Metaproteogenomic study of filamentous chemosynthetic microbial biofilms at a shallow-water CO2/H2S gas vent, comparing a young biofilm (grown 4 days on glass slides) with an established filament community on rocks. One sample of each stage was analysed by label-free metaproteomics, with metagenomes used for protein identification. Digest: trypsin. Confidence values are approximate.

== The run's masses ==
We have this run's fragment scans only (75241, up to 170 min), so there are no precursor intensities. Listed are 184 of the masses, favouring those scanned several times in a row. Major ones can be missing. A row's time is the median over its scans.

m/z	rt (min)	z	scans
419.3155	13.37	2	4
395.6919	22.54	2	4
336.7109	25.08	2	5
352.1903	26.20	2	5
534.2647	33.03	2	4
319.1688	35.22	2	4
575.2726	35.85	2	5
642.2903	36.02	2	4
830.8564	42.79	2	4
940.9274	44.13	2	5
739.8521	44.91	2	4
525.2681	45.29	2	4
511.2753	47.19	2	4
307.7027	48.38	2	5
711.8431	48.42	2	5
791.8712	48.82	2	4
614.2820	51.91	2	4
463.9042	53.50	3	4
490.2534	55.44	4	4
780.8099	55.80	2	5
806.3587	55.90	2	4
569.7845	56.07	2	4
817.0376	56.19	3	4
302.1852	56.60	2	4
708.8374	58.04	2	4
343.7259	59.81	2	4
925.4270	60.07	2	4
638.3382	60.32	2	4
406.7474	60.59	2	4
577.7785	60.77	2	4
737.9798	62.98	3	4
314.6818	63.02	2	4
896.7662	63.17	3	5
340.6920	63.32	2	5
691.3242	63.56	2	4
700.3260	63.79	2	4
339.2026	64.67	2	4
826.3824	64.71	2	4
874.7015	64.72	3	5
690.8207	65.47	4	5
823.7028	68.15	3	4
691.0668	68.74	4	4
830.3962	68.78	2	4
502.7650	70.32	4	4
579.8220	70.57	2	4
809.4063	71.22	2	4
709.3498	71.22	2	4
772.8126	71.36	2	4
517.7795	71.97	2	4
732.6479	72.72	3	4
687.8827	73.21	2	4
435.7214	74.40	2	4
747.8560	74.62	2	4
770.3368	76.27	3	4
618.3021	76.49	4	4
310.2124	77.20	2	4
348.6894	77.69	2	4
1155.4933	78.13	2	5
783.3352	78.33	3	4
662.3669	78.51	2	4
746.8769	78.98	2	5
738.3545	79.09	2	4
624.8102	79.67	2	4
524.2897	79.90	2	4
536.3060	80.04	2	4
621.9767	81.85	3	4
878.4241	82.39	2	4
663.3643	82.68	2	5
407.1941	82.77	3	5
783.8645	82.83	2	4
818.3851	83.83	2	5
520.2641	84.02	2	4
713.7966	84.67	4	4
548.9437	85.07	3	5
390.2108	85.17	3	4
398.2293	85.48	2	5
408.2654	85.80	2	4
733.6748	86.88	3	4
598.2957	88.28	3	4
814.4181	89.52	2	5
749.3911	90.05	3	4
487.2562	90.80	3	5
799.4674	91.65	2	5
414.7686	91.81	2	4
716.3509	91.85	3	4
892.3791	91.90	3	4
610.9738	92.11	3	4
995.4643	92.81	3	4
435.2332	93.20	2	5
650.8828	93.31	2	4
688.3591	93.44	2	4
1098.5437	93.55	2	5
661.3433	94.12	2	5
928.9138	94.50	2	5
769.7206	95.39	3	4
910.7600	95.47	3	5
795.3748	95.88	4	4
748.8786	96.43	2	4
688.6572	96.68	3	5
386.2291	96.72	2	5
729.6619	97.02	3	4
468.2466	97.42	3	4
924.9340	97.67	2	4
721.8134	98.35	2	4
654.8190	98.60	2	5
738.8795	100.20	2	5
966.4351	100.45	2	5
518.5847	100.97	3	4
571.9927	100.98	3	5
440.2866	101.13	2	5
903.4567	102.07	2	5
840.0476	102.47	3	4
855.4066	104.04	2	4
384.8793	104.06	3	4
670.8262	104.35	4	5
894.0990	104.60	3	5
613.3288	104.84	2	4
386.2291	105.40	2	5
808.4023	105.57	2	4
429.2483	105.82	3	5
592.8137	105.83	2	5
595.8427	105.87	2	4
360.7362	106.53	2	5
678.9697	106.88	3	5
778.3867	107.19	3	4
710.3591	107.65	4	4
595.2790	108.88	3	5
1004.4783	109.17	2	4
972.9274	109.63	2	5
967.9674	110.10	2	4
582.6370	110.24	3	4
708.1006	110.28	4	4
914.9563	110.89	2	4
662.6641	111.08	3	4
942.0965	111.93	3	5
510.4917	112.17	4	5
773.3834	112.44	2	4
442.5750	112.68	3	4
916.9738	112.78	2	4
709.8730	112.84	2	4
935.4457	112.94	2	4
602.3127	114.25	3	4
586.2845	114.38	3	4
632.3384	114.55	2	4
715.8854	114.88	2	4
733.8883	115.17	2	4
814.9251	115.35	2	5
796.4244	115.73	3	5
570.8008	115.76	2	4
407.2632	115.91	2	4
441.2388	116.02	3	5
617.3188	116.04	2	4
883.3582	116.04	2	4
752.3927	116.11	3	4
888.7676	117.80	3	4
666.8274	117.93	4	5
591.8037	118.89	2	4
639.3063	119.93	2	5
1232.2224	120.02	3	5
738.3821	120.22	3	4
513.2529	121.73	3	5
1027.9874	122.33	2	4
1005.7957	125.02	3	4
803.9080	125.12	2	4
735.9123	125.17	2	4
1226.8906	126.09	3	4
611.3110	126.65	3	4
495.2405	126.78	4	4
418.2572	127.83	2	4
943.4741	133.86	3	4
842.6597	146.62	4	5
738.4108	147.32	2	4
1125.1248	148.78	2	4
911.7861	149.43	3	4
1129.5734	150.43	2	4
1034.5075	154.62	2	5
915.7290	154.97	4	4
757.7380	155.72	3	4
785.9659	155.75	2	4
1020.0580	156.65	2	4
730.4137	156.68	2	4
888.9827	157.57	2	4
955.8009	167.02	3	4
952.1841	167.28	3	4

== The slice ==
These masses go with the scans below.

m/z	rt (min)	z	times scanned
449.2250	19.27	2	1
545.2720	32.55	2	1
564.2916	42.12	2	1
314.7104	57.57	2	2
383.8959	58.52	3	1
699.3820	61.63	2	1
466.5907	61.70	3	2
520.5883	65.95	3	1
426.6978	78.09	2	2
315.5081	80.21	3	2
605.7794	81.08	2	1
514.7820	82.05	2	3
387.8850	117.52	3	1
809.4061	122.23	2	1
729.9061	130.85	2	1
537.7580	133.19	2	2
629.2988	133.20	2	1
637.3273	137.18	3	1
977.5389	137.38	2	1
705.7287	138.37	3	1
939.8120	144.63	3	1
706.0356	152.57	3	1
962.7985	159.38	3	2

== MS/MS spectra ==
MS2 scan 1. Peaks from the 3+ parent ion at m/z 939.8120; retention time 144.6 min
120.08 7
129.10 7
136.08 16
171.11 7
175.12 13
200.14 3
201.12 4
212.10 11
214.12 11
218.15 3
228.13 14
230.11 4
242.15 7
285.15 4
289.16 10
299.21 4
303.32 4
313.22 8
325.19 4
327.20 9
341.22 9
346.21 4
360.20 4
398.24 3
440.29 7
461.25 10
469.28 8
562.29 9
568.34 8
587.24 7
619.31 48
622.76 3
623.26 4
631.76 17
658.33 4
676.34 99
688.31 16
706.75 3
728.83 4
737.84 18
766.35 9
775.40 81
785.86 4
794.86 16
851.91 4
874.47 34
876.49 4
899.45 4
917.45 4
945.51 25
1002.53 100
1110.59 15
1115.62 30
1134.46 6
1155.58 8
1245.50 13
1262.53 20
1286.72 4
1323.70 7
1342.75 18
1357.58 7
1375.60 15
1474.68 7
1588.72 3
Potential peptides:
* NADGTTNN(+0.98)TQTAAVIGGLLGAVVGGTTANR with an M+2 precursor - 0.35
* NADGTTN(+0.98)NTQTAAVIGGLLGAVVGGTTANR with an M+2 precursor - 0.30
* N(+0.98)ADGTTNNTQTAAVIGGLLGAVVGGTTANR with an M+2 precursor - 0.15
* NADGTTNNTQ(+0.98)TAAVIGGLLGAVVGGTTANR with an M+2 precursor - 0.10
Marked peaks (first sequence): 171.11 AV internal, 175.12 y1, 212.10 TQ-18 internal, 214.12 VGG internal, 228.13 IGG internal, 230.11 TQ internal, 242.15 AAV internal, 289.16 y2, 327.20 VIGG internal, 341.22 AVIG internal, 360.20 y3, 461.25 y4, 562.29 y5, 619.31 y6, 658.33 y7-18, 676.34 y7, 775.40 y8, 874.47 y9, 945.51 y10, 1002.53 y11, 1115.62 y12, 1342.75 y15

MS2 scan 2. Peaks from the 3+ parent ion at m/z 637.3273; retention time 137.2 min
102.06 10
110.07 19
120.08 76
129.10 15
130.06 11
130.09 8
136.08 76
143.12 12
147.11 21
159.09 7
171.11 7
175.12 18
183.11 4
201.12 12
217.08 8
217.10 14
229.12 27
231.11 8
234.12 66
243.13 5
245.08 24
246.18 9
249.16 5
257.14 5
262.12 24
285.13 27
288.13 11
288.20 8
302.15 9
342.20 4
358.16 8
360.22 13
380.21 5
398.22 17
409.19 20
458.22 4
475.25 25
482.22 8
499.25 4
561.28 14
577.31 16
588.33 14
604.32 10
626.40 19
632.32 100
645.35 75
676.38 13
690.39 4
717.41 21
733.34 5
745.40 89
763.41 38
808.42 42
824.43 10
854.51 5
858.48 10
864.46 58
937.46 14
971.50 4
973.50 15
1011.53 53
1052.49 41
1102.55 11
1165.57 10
Potential peptides:
* HFLYAIIDEYGLDNVK - 0.99
Marked peaks: 102.06 immonium E, 110.07 immonium H, 120.08 immonium F, 129.10 y1-18, 130.09 y1-17, 136.08 immonium Y, 143.12 GL-28 internal, 147.11 y1, 171.11 GL internal, 201.12 ID-28 internal, 217.08 DE-28 internal, 229.12 ID internal, 245.08 DE internal, 246.18 y2, 257.14 a2, 285.13 b2, 342.20 IID internal, 358.16 IDE internal, 360.22 y3, 380.21 b3-18, 398.22 b3, 458.22 y4-17, 475.25 y4, 561.28 b4, 588.33 y5, 604.32 a5, 632.32 b5, 645.35 y6, 717.41 a6, 745.40 b6, 808.42 y7, 858.48 b7, 937.46 y8, 973.50 b8, 1052.49 y9, 1102.55 b9, 1165.57 y10

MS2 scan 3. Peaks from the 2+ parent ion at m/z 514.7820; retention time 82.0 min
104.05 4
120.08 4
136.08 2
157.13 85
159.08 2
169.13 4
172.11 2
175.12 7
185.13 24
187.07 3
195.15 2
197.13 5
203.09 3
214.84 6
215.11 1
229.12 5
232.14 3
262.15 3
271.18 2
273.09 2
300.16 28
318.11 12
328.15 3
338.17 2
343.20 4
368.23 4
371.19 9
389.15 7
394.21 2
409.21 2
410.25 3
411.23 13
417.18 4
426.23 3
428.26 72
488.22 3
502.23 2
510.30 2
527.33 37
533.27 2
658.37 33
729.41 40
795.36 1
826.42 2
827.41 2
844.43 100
Potential peptides:
* ALDAMVPVGR - 0.55
* AIDAMVPVGR - 0.45
Marked peaks (first sequence): 104.05 immonium M, 157.13 a2, 159.08 DA-28 internal, 169.13 VP-28 internal, 175.12 y1, 185.13 b2, 187.07 DA internal, 197.13 VP internal, 203.09 AM internal, 215.11 y2-17, 229.12 LD internal, 232.14 y2, 300.16 b3, 318.11 DAM internal, 343.20 a4, 371.19 b4, 410.25 y4-18, 411.23 y4-17, 417.18 DAMV internal, 428.26 y4, 502.23 b5, 510.30 y5-17, 527.33 y5, 658.37 y6, 729.41 y7, 826.42 y8-18, 827.41 y8-17, 844.43 y8

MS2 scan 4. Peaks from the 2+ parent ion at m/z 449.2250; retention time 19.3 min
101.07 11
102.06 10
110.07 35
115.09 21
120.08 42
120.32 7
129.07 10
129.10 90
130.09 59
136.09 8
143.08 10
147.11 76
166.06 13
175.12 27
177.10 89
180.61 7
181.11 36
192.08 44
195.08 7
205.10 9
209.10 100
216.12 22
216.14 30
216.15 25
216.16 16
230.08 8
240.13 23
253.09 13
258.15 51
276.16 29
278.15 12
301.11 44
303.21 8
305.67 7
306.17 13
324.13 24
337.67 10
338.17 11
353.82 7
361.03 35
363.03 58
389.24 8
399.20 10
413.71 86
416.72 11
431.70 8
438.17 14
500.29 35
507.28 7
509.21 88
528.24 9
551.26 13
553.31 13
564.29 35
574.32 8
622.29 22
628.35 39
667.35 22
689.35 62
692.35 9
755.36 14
Potential peptides:
* AHDNAIEK - 0.99
Marked peaks: 102.06 immonium E, 110.07 immonium H, 129.10 y1-18, 130.09 y1-17, 147.11 y1, 181.11 a2, 209.10 b2, 230.08 DN internal, 253.09 HD internal, 258.15 y2-18, 276.16 y2, 301.11 DNA internal, 324.13 b3, 389.24 y3, 413.71 y7^2, 438.17 b4, 509.21 b5, 574.32 y5, 622.29 b6, 689.35 y6

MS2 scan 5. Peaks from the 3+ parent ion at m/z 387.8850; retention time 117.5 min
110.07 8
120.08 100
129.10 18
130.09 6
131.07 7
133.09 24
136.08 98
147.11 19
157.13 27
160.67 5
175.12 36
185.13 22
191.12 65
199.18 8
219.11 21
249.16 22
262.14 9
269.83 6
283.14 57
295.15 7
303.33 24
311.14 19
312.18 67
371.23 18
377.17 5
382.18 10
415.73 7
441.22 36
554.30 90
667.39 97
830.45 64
Potential peptides:
* IAFYLLEHR - 0.99
Marked peaks: 110.07 immonium H, 120.08 immonium F, 136.08 immonium Y, 157.13 a2, 175.12 y1, 185.13 b2, 191.12 AF-28 internal, 219.11 AF internal, 283.14 FY-28 internal, 295.15 y2-17, 311.14 FY internal, 312.18 y2, 382.18 AFY internal, 415.73 y6^2, 441.22 y3, 554.30 y4, 667.39 y5, 830.45 y6

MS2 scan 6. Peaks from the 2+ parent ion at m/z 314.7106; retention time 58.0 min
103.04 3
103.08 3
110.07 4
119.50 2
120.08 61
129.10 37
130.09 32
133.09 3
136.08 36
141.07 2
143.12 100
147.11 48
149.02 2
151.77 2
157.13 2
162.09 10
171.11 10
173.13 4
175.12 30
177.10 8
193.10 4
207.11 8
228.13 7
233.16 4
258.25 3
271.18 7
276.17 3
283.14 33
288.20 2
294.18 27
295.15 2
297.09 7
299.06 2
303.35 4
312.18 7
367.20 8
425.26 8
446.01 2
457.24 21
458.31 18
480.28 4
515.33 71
Potential peptides: no reliable match

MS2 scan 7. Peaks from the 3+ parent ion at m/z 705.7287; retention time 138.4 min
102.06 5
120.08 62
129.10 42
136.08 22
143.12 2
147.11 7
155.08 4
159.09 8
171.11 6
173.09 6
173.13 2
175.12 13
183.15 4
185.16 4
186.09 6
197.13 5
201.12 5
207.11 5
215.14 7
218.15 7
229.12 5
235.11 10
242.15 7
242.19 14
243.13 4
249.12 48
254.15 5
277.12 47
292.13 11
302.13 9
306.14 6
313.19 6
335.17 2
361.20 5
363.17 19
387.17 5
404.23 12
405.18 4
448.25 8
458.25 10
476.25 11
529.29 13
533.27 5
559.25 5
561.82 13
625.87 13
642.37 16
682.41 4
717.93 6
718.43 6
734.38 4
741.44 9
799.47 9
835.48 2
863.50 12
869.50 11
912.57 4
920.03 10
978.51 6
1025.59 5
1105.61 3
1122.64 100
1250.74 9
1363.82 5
Potential peptides:
* FELGAYALKPGVQVIAPWR - 0.99
Marked peaks: 102.06 immonium E, 120.08 immonium F, 136.08 immonium Y, 143.12 LG-28 internal, 155.08 PG internal, 159.09 immonium W, 171.11 LG internal, 175.12 y1, 207.11 AY-28 internal, 215.14 EL-28 internal, 235.11 AY internal, 242.15 LGA internal, 242.19 LK internal, 243.13 EL internal, 249.12 a2, 254.15 PGV internal, 277.12 b2, 292.13 GAY internal, 306.14 AYA internal, 361.20 y2, 363.17 GAYA internal, 458.25 y3, 529.29 y4, 561.82 y10^2, 625.87 y11^2, 642.37 y5, 682.41 y12^2, 717.93 y13^2, 718.43 y13^2+i, 741.44 y6, 799.47 y14^2, 863.50 y16^2, 869.50 y7, 920.03 y17^2, 1025.59 y9, 1105.61 y10-17, 1122.64 y10, 1250.74 y11, 1363.82 y12

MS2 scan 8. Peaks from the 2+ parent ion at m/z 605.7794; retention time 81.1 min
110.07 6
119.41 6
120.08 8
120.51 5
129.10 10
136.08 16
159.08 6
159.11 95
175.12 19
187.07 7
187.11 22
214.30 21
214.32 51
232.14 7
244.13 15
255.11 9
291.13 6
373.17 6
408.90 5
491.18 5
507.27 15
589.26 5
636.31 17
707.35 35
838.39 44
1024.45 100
Potential peptides:
* SVGEMAENAFR - 0.99
Marked peaks: 120.08 immonium F, 159.08 GE-28 internal, 159.11 a2, 175.12 y1, 187.07 GE internal, 187.11 b2, 244.13 b3, 373.17 b4, 507.27 y4, 636.31 y5, 707.35 y6, 838.39 y7, 1024.45 y9

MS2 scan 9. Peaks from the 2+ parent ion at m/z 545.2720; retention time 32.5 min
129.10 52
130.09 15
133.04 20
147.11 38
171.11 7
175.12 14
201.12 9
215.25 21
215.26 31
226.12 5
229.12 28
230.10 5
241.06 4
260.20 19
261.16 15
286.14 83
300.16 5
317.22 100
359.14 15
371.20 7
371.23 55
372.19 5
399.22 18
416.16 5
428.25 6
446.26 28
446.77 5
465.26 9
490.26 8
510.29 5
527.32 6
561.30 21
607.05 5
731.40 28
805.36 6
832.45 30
Potential peptides:
* C(+57.02)PTGIATQNK - 0.99
Marked peaks: 129.10 y1-18, 130.09 y1-17, 133.04 a1, 147.11 y1, 230.10 a2, 261.16 y2, 359.14 b3, 371.20 y3-18, 372.19 y3-17, 416.16 b4, 465.26 y9^2, 490.26 y4, 561.30 y5, 731.40 y7, 832.45 y8

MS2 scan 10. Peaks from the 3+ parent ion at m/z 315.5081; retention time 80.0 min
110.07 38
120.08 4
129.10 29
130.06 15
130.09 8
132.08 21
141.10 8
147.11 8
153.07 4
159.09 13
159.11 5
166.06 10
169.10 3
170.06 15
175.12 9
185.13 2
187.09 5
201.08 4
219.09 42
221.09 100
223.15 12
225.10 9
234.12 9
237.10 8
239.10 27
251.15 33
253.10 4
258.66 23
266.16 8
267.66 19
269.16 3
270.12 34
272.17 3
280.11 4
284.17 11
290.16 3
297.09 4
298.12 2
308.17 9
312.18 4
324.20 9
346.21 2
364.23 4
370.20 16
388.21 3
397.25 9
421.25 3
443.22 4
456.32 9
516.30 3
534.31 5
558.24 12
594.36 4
Potential peptides:
* (-17.03)-QWIHLHK - 0.99
Marked peaks: 110.07 immonium H, 129.10 y1-18, 130.09 y1-17, 147.11 y1, 159.09 immonium W, 266.16 y2-18, 267.66 y4^2, 270.12 a2, 280.11 b2-18, 284.17 y2, 298.12 b2, 324.20 y5^2, 364.23 IHL internal, 388.21 HLH internal, 397.25 y3, 516.30 y4-18, 534.31 y4

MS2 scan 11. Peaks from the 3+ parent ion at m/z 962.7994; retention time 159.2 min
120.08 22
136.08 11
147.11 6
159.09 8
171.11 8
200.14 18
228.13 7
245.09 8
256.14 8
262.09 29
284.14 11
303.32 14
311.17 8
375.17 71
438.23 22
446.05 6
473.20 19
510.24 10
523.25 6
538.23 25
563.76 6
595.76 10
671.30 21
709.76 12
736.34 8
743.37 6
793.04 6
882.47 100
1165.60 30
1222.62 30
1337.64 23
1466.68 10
Potential peptides: unknown

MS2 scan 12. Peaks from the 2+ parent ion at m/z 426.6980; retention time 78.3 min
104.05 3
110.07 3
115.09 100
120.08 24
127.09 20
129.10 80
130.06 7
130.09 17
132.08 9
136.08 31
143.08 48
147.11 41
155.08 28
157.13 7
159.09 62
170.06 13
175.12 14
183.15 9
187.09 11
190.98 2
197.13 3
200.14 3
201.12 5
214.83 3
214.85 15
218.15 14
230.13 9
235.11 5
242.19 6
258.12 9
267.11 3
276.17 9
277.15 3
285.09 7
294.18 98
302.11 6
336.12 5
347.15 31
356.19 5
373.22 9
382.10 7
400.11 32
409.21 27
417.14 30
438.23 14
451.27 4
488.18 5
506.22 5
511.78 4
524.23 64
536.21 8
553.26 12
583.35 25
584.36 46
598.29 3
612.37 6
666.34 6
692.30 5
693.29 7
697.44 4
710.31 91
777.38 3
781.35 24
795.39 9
Potential peptides:
* AAWDDFK - 0.98
Marked peaks: 115.09 a2, 120.08 immonium F, 129.10 y1-18, 130.09 y1-17, 143.08 b2, 147.11 y1, 159.09 immonium W, 230.13 AW-28 internal, 258.12 AW internal, 276.17 y2-18, 277.15 y2-17, 294.18 y2, 302.11 WD internal, 347.15 y5-17^2, 409.21 y3, 417.14 WDD internal, 488.18 AWDD internal, 506.22 y4-18, 524.23 y4, 692.30 y5-18, 693.29 y5-17, 710.31 y5, 781.35 y6

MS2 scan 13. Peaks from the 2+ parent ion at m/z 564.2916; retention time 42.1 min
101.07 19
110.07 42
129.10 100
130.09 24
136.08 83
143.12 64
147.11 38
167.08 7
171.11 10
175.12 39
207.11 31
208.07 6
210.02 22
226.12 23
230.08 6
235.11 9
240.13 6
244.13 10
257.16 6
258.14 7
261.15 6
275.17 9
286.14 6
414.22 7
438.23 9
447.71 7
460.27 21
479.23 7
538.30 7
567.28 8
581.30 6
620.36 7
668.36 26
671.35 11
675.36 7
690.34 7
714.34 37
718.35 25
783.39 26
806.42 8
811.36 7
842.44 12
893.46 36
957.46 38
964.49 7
Potential peptides:
* AVDKFEYQK - 0.99
Marked peaks: 101.07 immonium Q, 129.10 y1-18, 130.09 y1-17, 136.08 immonium Y, 143.12 a2, 147.11 y1, 171.11 b2, 257.16 y2-18, 258.14 a3, 275.17 y2, 286.14 b3, 438.23 y3, 479.23 y7^2, 567.28 y4, 690.34 b6, 714.34 y5, 842.44 y6, 957.46 y7

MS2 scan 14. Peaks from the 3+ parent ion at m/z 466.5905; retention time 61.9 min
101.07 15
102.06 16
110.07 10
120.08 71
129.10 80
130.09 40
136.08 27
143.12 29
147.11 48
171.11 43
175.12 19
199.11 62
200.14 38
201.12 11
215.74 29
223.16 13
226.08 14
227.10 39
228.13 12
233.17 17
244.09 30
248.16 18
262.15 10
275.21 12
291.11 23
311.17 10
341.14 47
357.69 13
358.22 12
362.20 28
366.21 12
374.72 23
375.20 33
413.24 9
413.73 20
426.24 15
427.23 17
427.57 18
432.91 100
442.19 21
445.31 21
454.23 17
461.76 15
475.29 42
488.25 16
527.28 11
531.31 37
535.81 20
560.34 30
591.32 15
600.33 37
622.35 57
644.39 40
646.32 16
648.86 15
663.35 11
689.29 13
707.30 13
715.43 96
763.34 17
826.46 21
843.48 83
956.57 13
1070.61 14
Potential peptides: not identified

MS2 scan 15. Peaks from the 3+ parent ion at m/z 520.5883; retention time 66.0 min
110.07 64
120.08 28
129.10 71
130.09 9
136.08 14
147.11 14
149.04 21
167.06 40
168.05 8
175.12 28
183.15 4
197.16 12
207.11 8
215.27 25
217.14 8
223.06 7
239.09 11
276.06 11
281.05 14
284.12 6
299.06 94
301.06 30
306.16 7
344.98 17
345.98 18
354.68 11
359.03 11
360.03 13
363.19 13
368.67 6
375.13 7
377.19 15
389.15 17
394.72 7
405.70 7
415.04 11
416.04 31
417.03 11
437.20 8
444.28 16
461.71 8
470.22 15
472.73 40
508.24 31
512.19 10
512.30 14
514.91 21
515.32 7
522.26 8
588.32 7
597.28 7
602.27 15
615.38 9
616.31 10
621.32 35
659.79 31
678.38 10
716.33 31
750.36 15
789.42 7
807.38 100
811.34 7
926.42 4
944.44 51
Potential peptides: not identified

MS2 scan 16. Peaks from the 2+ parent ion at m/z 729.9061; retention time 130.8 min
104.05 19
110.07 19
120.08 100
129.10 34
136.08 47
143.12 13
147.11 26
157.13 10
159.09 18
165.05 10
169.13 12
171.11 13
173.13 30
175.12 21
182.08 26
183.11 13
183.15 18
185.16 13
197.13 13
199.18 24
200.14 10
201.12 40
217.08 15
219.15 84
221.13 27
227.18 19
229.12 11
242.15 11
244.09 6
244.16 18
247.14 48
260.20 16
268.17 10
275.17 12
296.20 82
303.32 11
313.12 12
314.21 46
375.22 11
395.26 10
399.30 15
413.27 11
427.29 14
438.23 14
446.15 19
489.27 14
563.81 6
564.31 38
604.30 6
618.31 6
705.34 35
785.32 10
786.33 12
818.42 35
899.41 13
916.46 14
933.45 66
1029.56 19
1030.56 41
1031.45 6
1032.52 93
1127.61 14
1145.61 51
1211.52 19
Potential peptides:
* LSIVVEISENDIK - 0.99
Marked peaks: 129.10 y1-18, 147.11 y1, 173.13 a2, 183.11 b2-18, 201.12 b2, 260.20 y2, 296.20 b3-18, 314.21 b3, 375.22 y3, 395.26 b4-18, 413.27 b4, 446.15 SEND internal, 489.27 y4, 618.31 y5, 705.34 y6, 818.42 y7, 1145.61 y10

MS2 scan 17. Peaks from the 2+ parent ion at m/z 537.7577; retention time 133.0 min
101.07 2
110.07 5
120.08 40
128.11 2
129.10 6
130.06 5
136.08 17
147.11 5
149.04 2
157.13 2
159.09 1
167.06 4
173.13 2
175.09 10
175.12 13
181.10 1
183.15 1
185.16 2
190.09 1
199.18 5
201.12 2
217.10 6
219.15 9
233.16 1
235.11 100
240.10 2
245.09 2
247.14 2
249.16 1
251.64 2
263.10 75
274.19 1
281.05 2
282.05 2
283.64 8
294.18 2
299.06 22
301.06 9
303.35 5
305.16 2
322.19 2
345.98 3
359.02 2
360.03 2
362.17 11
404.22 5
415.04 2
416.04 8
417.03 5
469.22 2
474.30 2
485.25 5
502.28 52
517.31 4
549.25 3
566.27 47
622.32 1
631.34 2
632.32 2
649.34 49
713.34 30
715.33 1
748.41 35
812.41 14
Potential peptides:
* DFVFPM(+15.99)FR - 0.99
Marked peaks: 120.08 immonium F, 175.12 y1, 219.15 FV-28 internal, 235.11 a2, 245.09 b2-18, 247.14 FV internal, 251.64 y4-64^2, 263.10 b2, 283.64 y4^2, 305.16 y2-17, 322.19 y2, 362.17 b3, 469.22 y3, 502.28 y4-64, 549.25 y4-17, 566.27 y4, 649.34 y5-64, 713.34 y5, 748.41 y6-64, 812.41 y6

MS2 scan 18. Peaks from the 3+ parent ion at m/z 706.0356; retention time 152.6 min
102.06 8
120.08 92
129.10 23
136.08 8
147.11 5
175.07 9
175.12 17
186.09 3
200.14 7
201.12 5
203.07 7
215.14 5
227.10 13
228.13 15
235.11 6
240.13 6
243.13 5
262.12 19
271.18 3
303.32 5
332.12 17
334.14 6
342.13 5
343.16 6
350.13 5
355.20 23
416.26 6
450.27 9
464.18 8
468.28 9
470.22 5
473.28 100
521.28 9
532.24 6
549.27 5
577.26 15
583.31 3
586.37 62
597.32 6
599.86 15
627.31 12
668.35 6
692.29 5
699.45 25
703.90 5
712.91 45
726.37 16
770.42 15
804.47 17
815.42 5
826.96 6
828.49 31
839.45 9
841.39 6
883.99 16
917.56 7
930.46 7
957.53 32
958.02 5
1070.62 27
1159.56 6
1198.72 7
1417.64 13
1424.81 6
Potential peptides:
* DSFNLDPEKLEEILGQIR - 0.99
Marked peaks: 102.06 immonium E, 120.08 immonium F, 175.07 a2, 175.12 y1, 186.09 GQ internal, 200.14 NL-28 internal, 203.07 b2, 215.14 LE-28 internal, 227.10 PE internal, 228.13 NL internal, 235.11 SF internal, 243.13 LE internal, 262.12 FN internal, 271.18 y2-17, 332.12 b3-18, 342.13 DPE internal, 343.16 NLD internal, 350.13 b3, 355.20 PEK internal, 416.26 y3, 464.18 b4, 468.28 PEKL internal, 470.22 DPEK internal, 473.28 y4, 549.27 a5, 577.26 b5, 586.37 y5, 597.32 PEKLE internal, 599.86 y10^2, 692.29 b6, 699.45 y6, 703.90 y12-18^2, 712.91 y12^2, 726.37 PEKLEE internal, 770.42 y13^2, 826.96 y14^2, 828.49 y7, 883.99 y15^2, 957.53 y8, 1070.62 y9, 1159.56 b10, 1198.72 y10, 1417.64 b12, 1424.81 y12

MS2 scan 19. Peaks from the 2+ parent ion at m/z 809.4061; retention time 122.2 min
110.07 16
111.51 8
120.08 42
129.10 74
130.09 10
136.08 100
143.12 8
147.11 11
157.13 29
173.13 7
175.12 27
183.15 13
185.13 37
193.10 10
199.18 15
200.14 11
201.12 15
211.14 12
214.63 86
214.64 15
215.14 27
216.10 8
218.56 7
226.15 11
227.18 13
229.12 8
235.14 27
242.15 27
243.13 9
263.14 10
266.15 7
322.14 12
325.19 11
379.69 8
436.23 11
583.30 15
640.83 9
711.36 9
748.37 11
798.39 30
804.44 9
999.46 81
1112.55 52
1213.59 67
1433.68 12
Potential peptides:
* ALGYTLSNSQFFNR - 0.99
Marked peaks: 120.08 immonium F, 136.08 immonium Y, 157.13 a2, 173.13 LS-28 internal, 175.12 y1, 185.13 b2, 201.12 LS internal, 215.14 TL internal, 216.10 SQ internal, 242.15 b3, 322.14 GYT internal, 436.23 y3, 583.30 y4, 711.36 y5, 798.39 y6, 999.46 y8, 1112.55 y9, 1213.59 y10, 1433.68 y12

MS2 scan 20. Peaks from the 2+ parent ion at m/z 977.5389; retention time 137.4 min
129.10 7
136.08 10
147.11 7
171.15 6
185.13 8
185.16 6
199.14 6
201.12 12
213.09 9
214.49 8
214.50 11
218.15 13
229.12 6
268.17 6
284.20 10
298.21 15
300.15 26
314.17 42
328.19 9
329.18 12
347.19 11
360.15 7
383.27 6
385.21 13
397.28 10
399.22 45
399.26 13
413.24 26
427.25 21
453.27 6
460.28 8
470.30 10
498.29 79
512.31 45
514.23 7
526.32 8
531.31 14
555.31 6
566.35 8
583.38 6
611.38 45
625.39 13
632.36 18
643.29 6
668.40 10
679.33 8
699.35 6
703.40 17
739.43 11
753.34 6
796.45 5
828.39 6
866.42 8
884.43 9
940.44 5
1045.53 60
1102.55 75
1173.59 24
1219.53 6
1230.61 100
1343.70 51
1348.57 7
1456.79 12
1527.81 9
Potential peptides:
* VVDIAIIGAGPGGMATAIEAK - 0.99
Marked peaks: 129.10 y1-18, 147.11 y1, 171.15 a2, 185.13 IA internal, 199.14 b2, 201.12 y2-17, 218.15 y2, 229.12 DI internal, 284.20 IIG internal, 298.21 IAI internal, 300.15 DIA internal, 314.17 b3, 328.19 VDI internal, 329.18 y3-18, 347.19 y3, 385.21 AIEA internal, 399.22 VDIA internal, 399.26 a4, 413.24 DIAI internal, 427.25 b4, 460.28 y4, 470.30 a5, 498.29 b5, 531.31 y5, 583.38 a6, 611.38 b6, 632.36 y6, 703.40 y7, 1045.53 y11, 1102.55 y12, 1173.59 y13, 1230.61 y14, 1343.70 y15, 1456.79 y16, 1527.81 y17

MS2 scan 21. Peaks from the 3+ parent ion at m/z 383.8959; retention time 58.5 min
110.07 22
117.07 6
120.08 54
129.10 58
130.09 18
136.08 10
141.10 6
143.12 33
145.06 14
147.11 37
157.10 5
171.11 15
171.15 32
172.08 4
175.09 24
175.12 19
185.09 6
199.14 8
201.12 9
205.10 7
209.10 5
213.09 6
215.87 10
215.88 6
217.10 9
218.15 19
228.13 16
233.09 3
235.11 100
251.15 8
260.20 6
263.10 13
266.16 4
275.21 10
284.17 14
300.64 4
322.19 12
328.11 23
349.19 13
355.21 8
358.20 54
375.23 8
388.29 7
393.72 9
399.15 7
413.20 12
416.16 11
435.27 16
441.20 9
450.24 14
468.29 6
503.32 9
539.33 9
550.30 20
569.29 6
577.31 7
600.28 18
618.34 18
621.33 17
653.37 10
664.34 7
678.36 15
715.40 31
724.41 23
Potential peptides:
* VVAGVANALAHK - 0.99
Marked peaks: 110.07 immonium H, 129.10 y1-18, 130.09 y1-17, 147.11 y1, 171.15 a2, 199.14 b2, 266.16 y2-18, 284.17 y2, 355.21 y3, 468.29 y4, 539.33 y5, 653.37 y6, 724.41 y7

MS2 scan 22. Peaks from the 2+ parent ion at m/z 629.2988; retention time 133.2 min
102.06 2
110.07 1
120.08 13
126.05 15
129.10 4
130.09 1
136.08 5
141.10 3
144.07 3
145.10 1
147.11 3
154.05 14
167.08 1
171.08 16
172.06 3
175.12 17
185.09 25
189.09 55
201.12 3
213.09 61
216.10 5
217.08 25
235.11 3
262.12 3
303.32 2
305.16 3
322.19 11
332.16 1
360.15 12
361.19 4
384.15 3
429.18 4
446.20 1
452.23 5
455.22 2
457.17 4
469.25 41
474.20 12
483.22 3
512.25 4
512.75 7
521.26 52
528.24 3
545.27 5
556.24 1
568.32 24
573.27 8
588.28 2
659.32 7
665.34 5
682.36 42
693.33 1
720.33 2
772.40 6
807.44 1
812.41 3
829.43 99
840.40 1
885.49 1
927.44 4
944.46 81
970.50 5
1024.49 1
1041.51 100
Potential peptides:
* SEPDFNVFFR - 0.99
Marked peaks: 102.06 immonium E, 120.08 immonium F, 175.12 y1, 185.09 PD-28 internal, 189.09 a2, 213.09 PD internal, 217.08 b2, 262.12 FN internal, 305.16 y2-17, 322.19 y2, 360.15 PDF internal, 361.19 FNV internal, 452.23 y3-17, 469.25 y3, 474.20 PDFN internal, 512.25 y8-18^2, 512.75 y8-17^2, 521.26 y8^2, 568.32 y4, 573.27 PDFNV internal, 665.34 y5-17, 682.36 y5, 720.33 PDFNVF internal, 812.41 y6-17, 829.43 y6, 927.44 y7-17, 944.46 y7, 1024.49 y8-17, 1041.51 y8

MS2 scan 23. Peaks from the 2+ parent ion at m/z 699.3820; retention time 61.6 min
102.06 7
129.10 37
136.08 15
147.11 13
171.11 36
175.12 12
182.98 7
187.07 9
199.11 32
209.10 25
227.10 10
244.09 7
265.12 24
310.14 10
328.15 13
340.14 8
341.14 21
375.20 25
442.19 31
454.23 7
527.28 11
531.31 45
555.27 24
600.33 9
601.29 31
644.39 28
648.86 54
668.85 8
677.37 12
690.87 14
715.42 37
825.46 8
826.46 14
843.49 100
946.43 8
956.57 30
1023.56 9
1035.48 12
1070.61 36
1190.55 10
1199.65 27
Potential peptides: no confident match

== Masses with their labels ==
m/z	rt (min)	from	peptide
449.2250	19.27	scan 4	AHDNAIEK
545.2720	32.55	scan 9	C(+57.02)PTGIATQNK
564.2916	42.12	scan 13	AVDKFEYQK
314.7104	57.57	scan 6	not assigned
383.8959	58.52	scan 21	VVAGVANALAHK
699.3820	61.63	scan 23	not assigned
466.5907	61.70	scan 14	not assigned
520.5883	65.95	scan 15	not assigned
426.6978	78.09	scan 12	AAWDDFK
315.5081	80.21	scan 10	(-17.03)-QWIHLHK
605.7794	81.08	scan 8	SVGEMAENAFR
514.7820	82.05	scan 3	ALDAMVPVGR (I or L uncertain)
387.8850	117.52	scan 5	IAFYLLEHR
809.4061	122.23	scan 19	ALGYTLSNSQFFNR
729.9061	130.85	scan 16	LSIVVEISENDIK
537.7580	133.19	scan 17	DFVFPM(+15.99)FR
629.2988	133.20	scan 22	SEPDFNVFFR
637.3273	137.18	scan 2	HFLYAIIDEYGLDNVK
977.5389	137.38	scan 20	VVDIAIIGAGPGGMATAIEAK
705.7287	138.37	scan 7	FELGAYALKPGVQVIAPWR
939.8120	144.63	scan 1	NADGTTNN(+0.98)TQTAAVIGGLLGAVVGGTTANR with an M+2 precursor (uncertain)
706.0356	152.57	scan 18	DSFNLDPEKLEEILGQIR
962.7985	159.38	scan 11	not assigned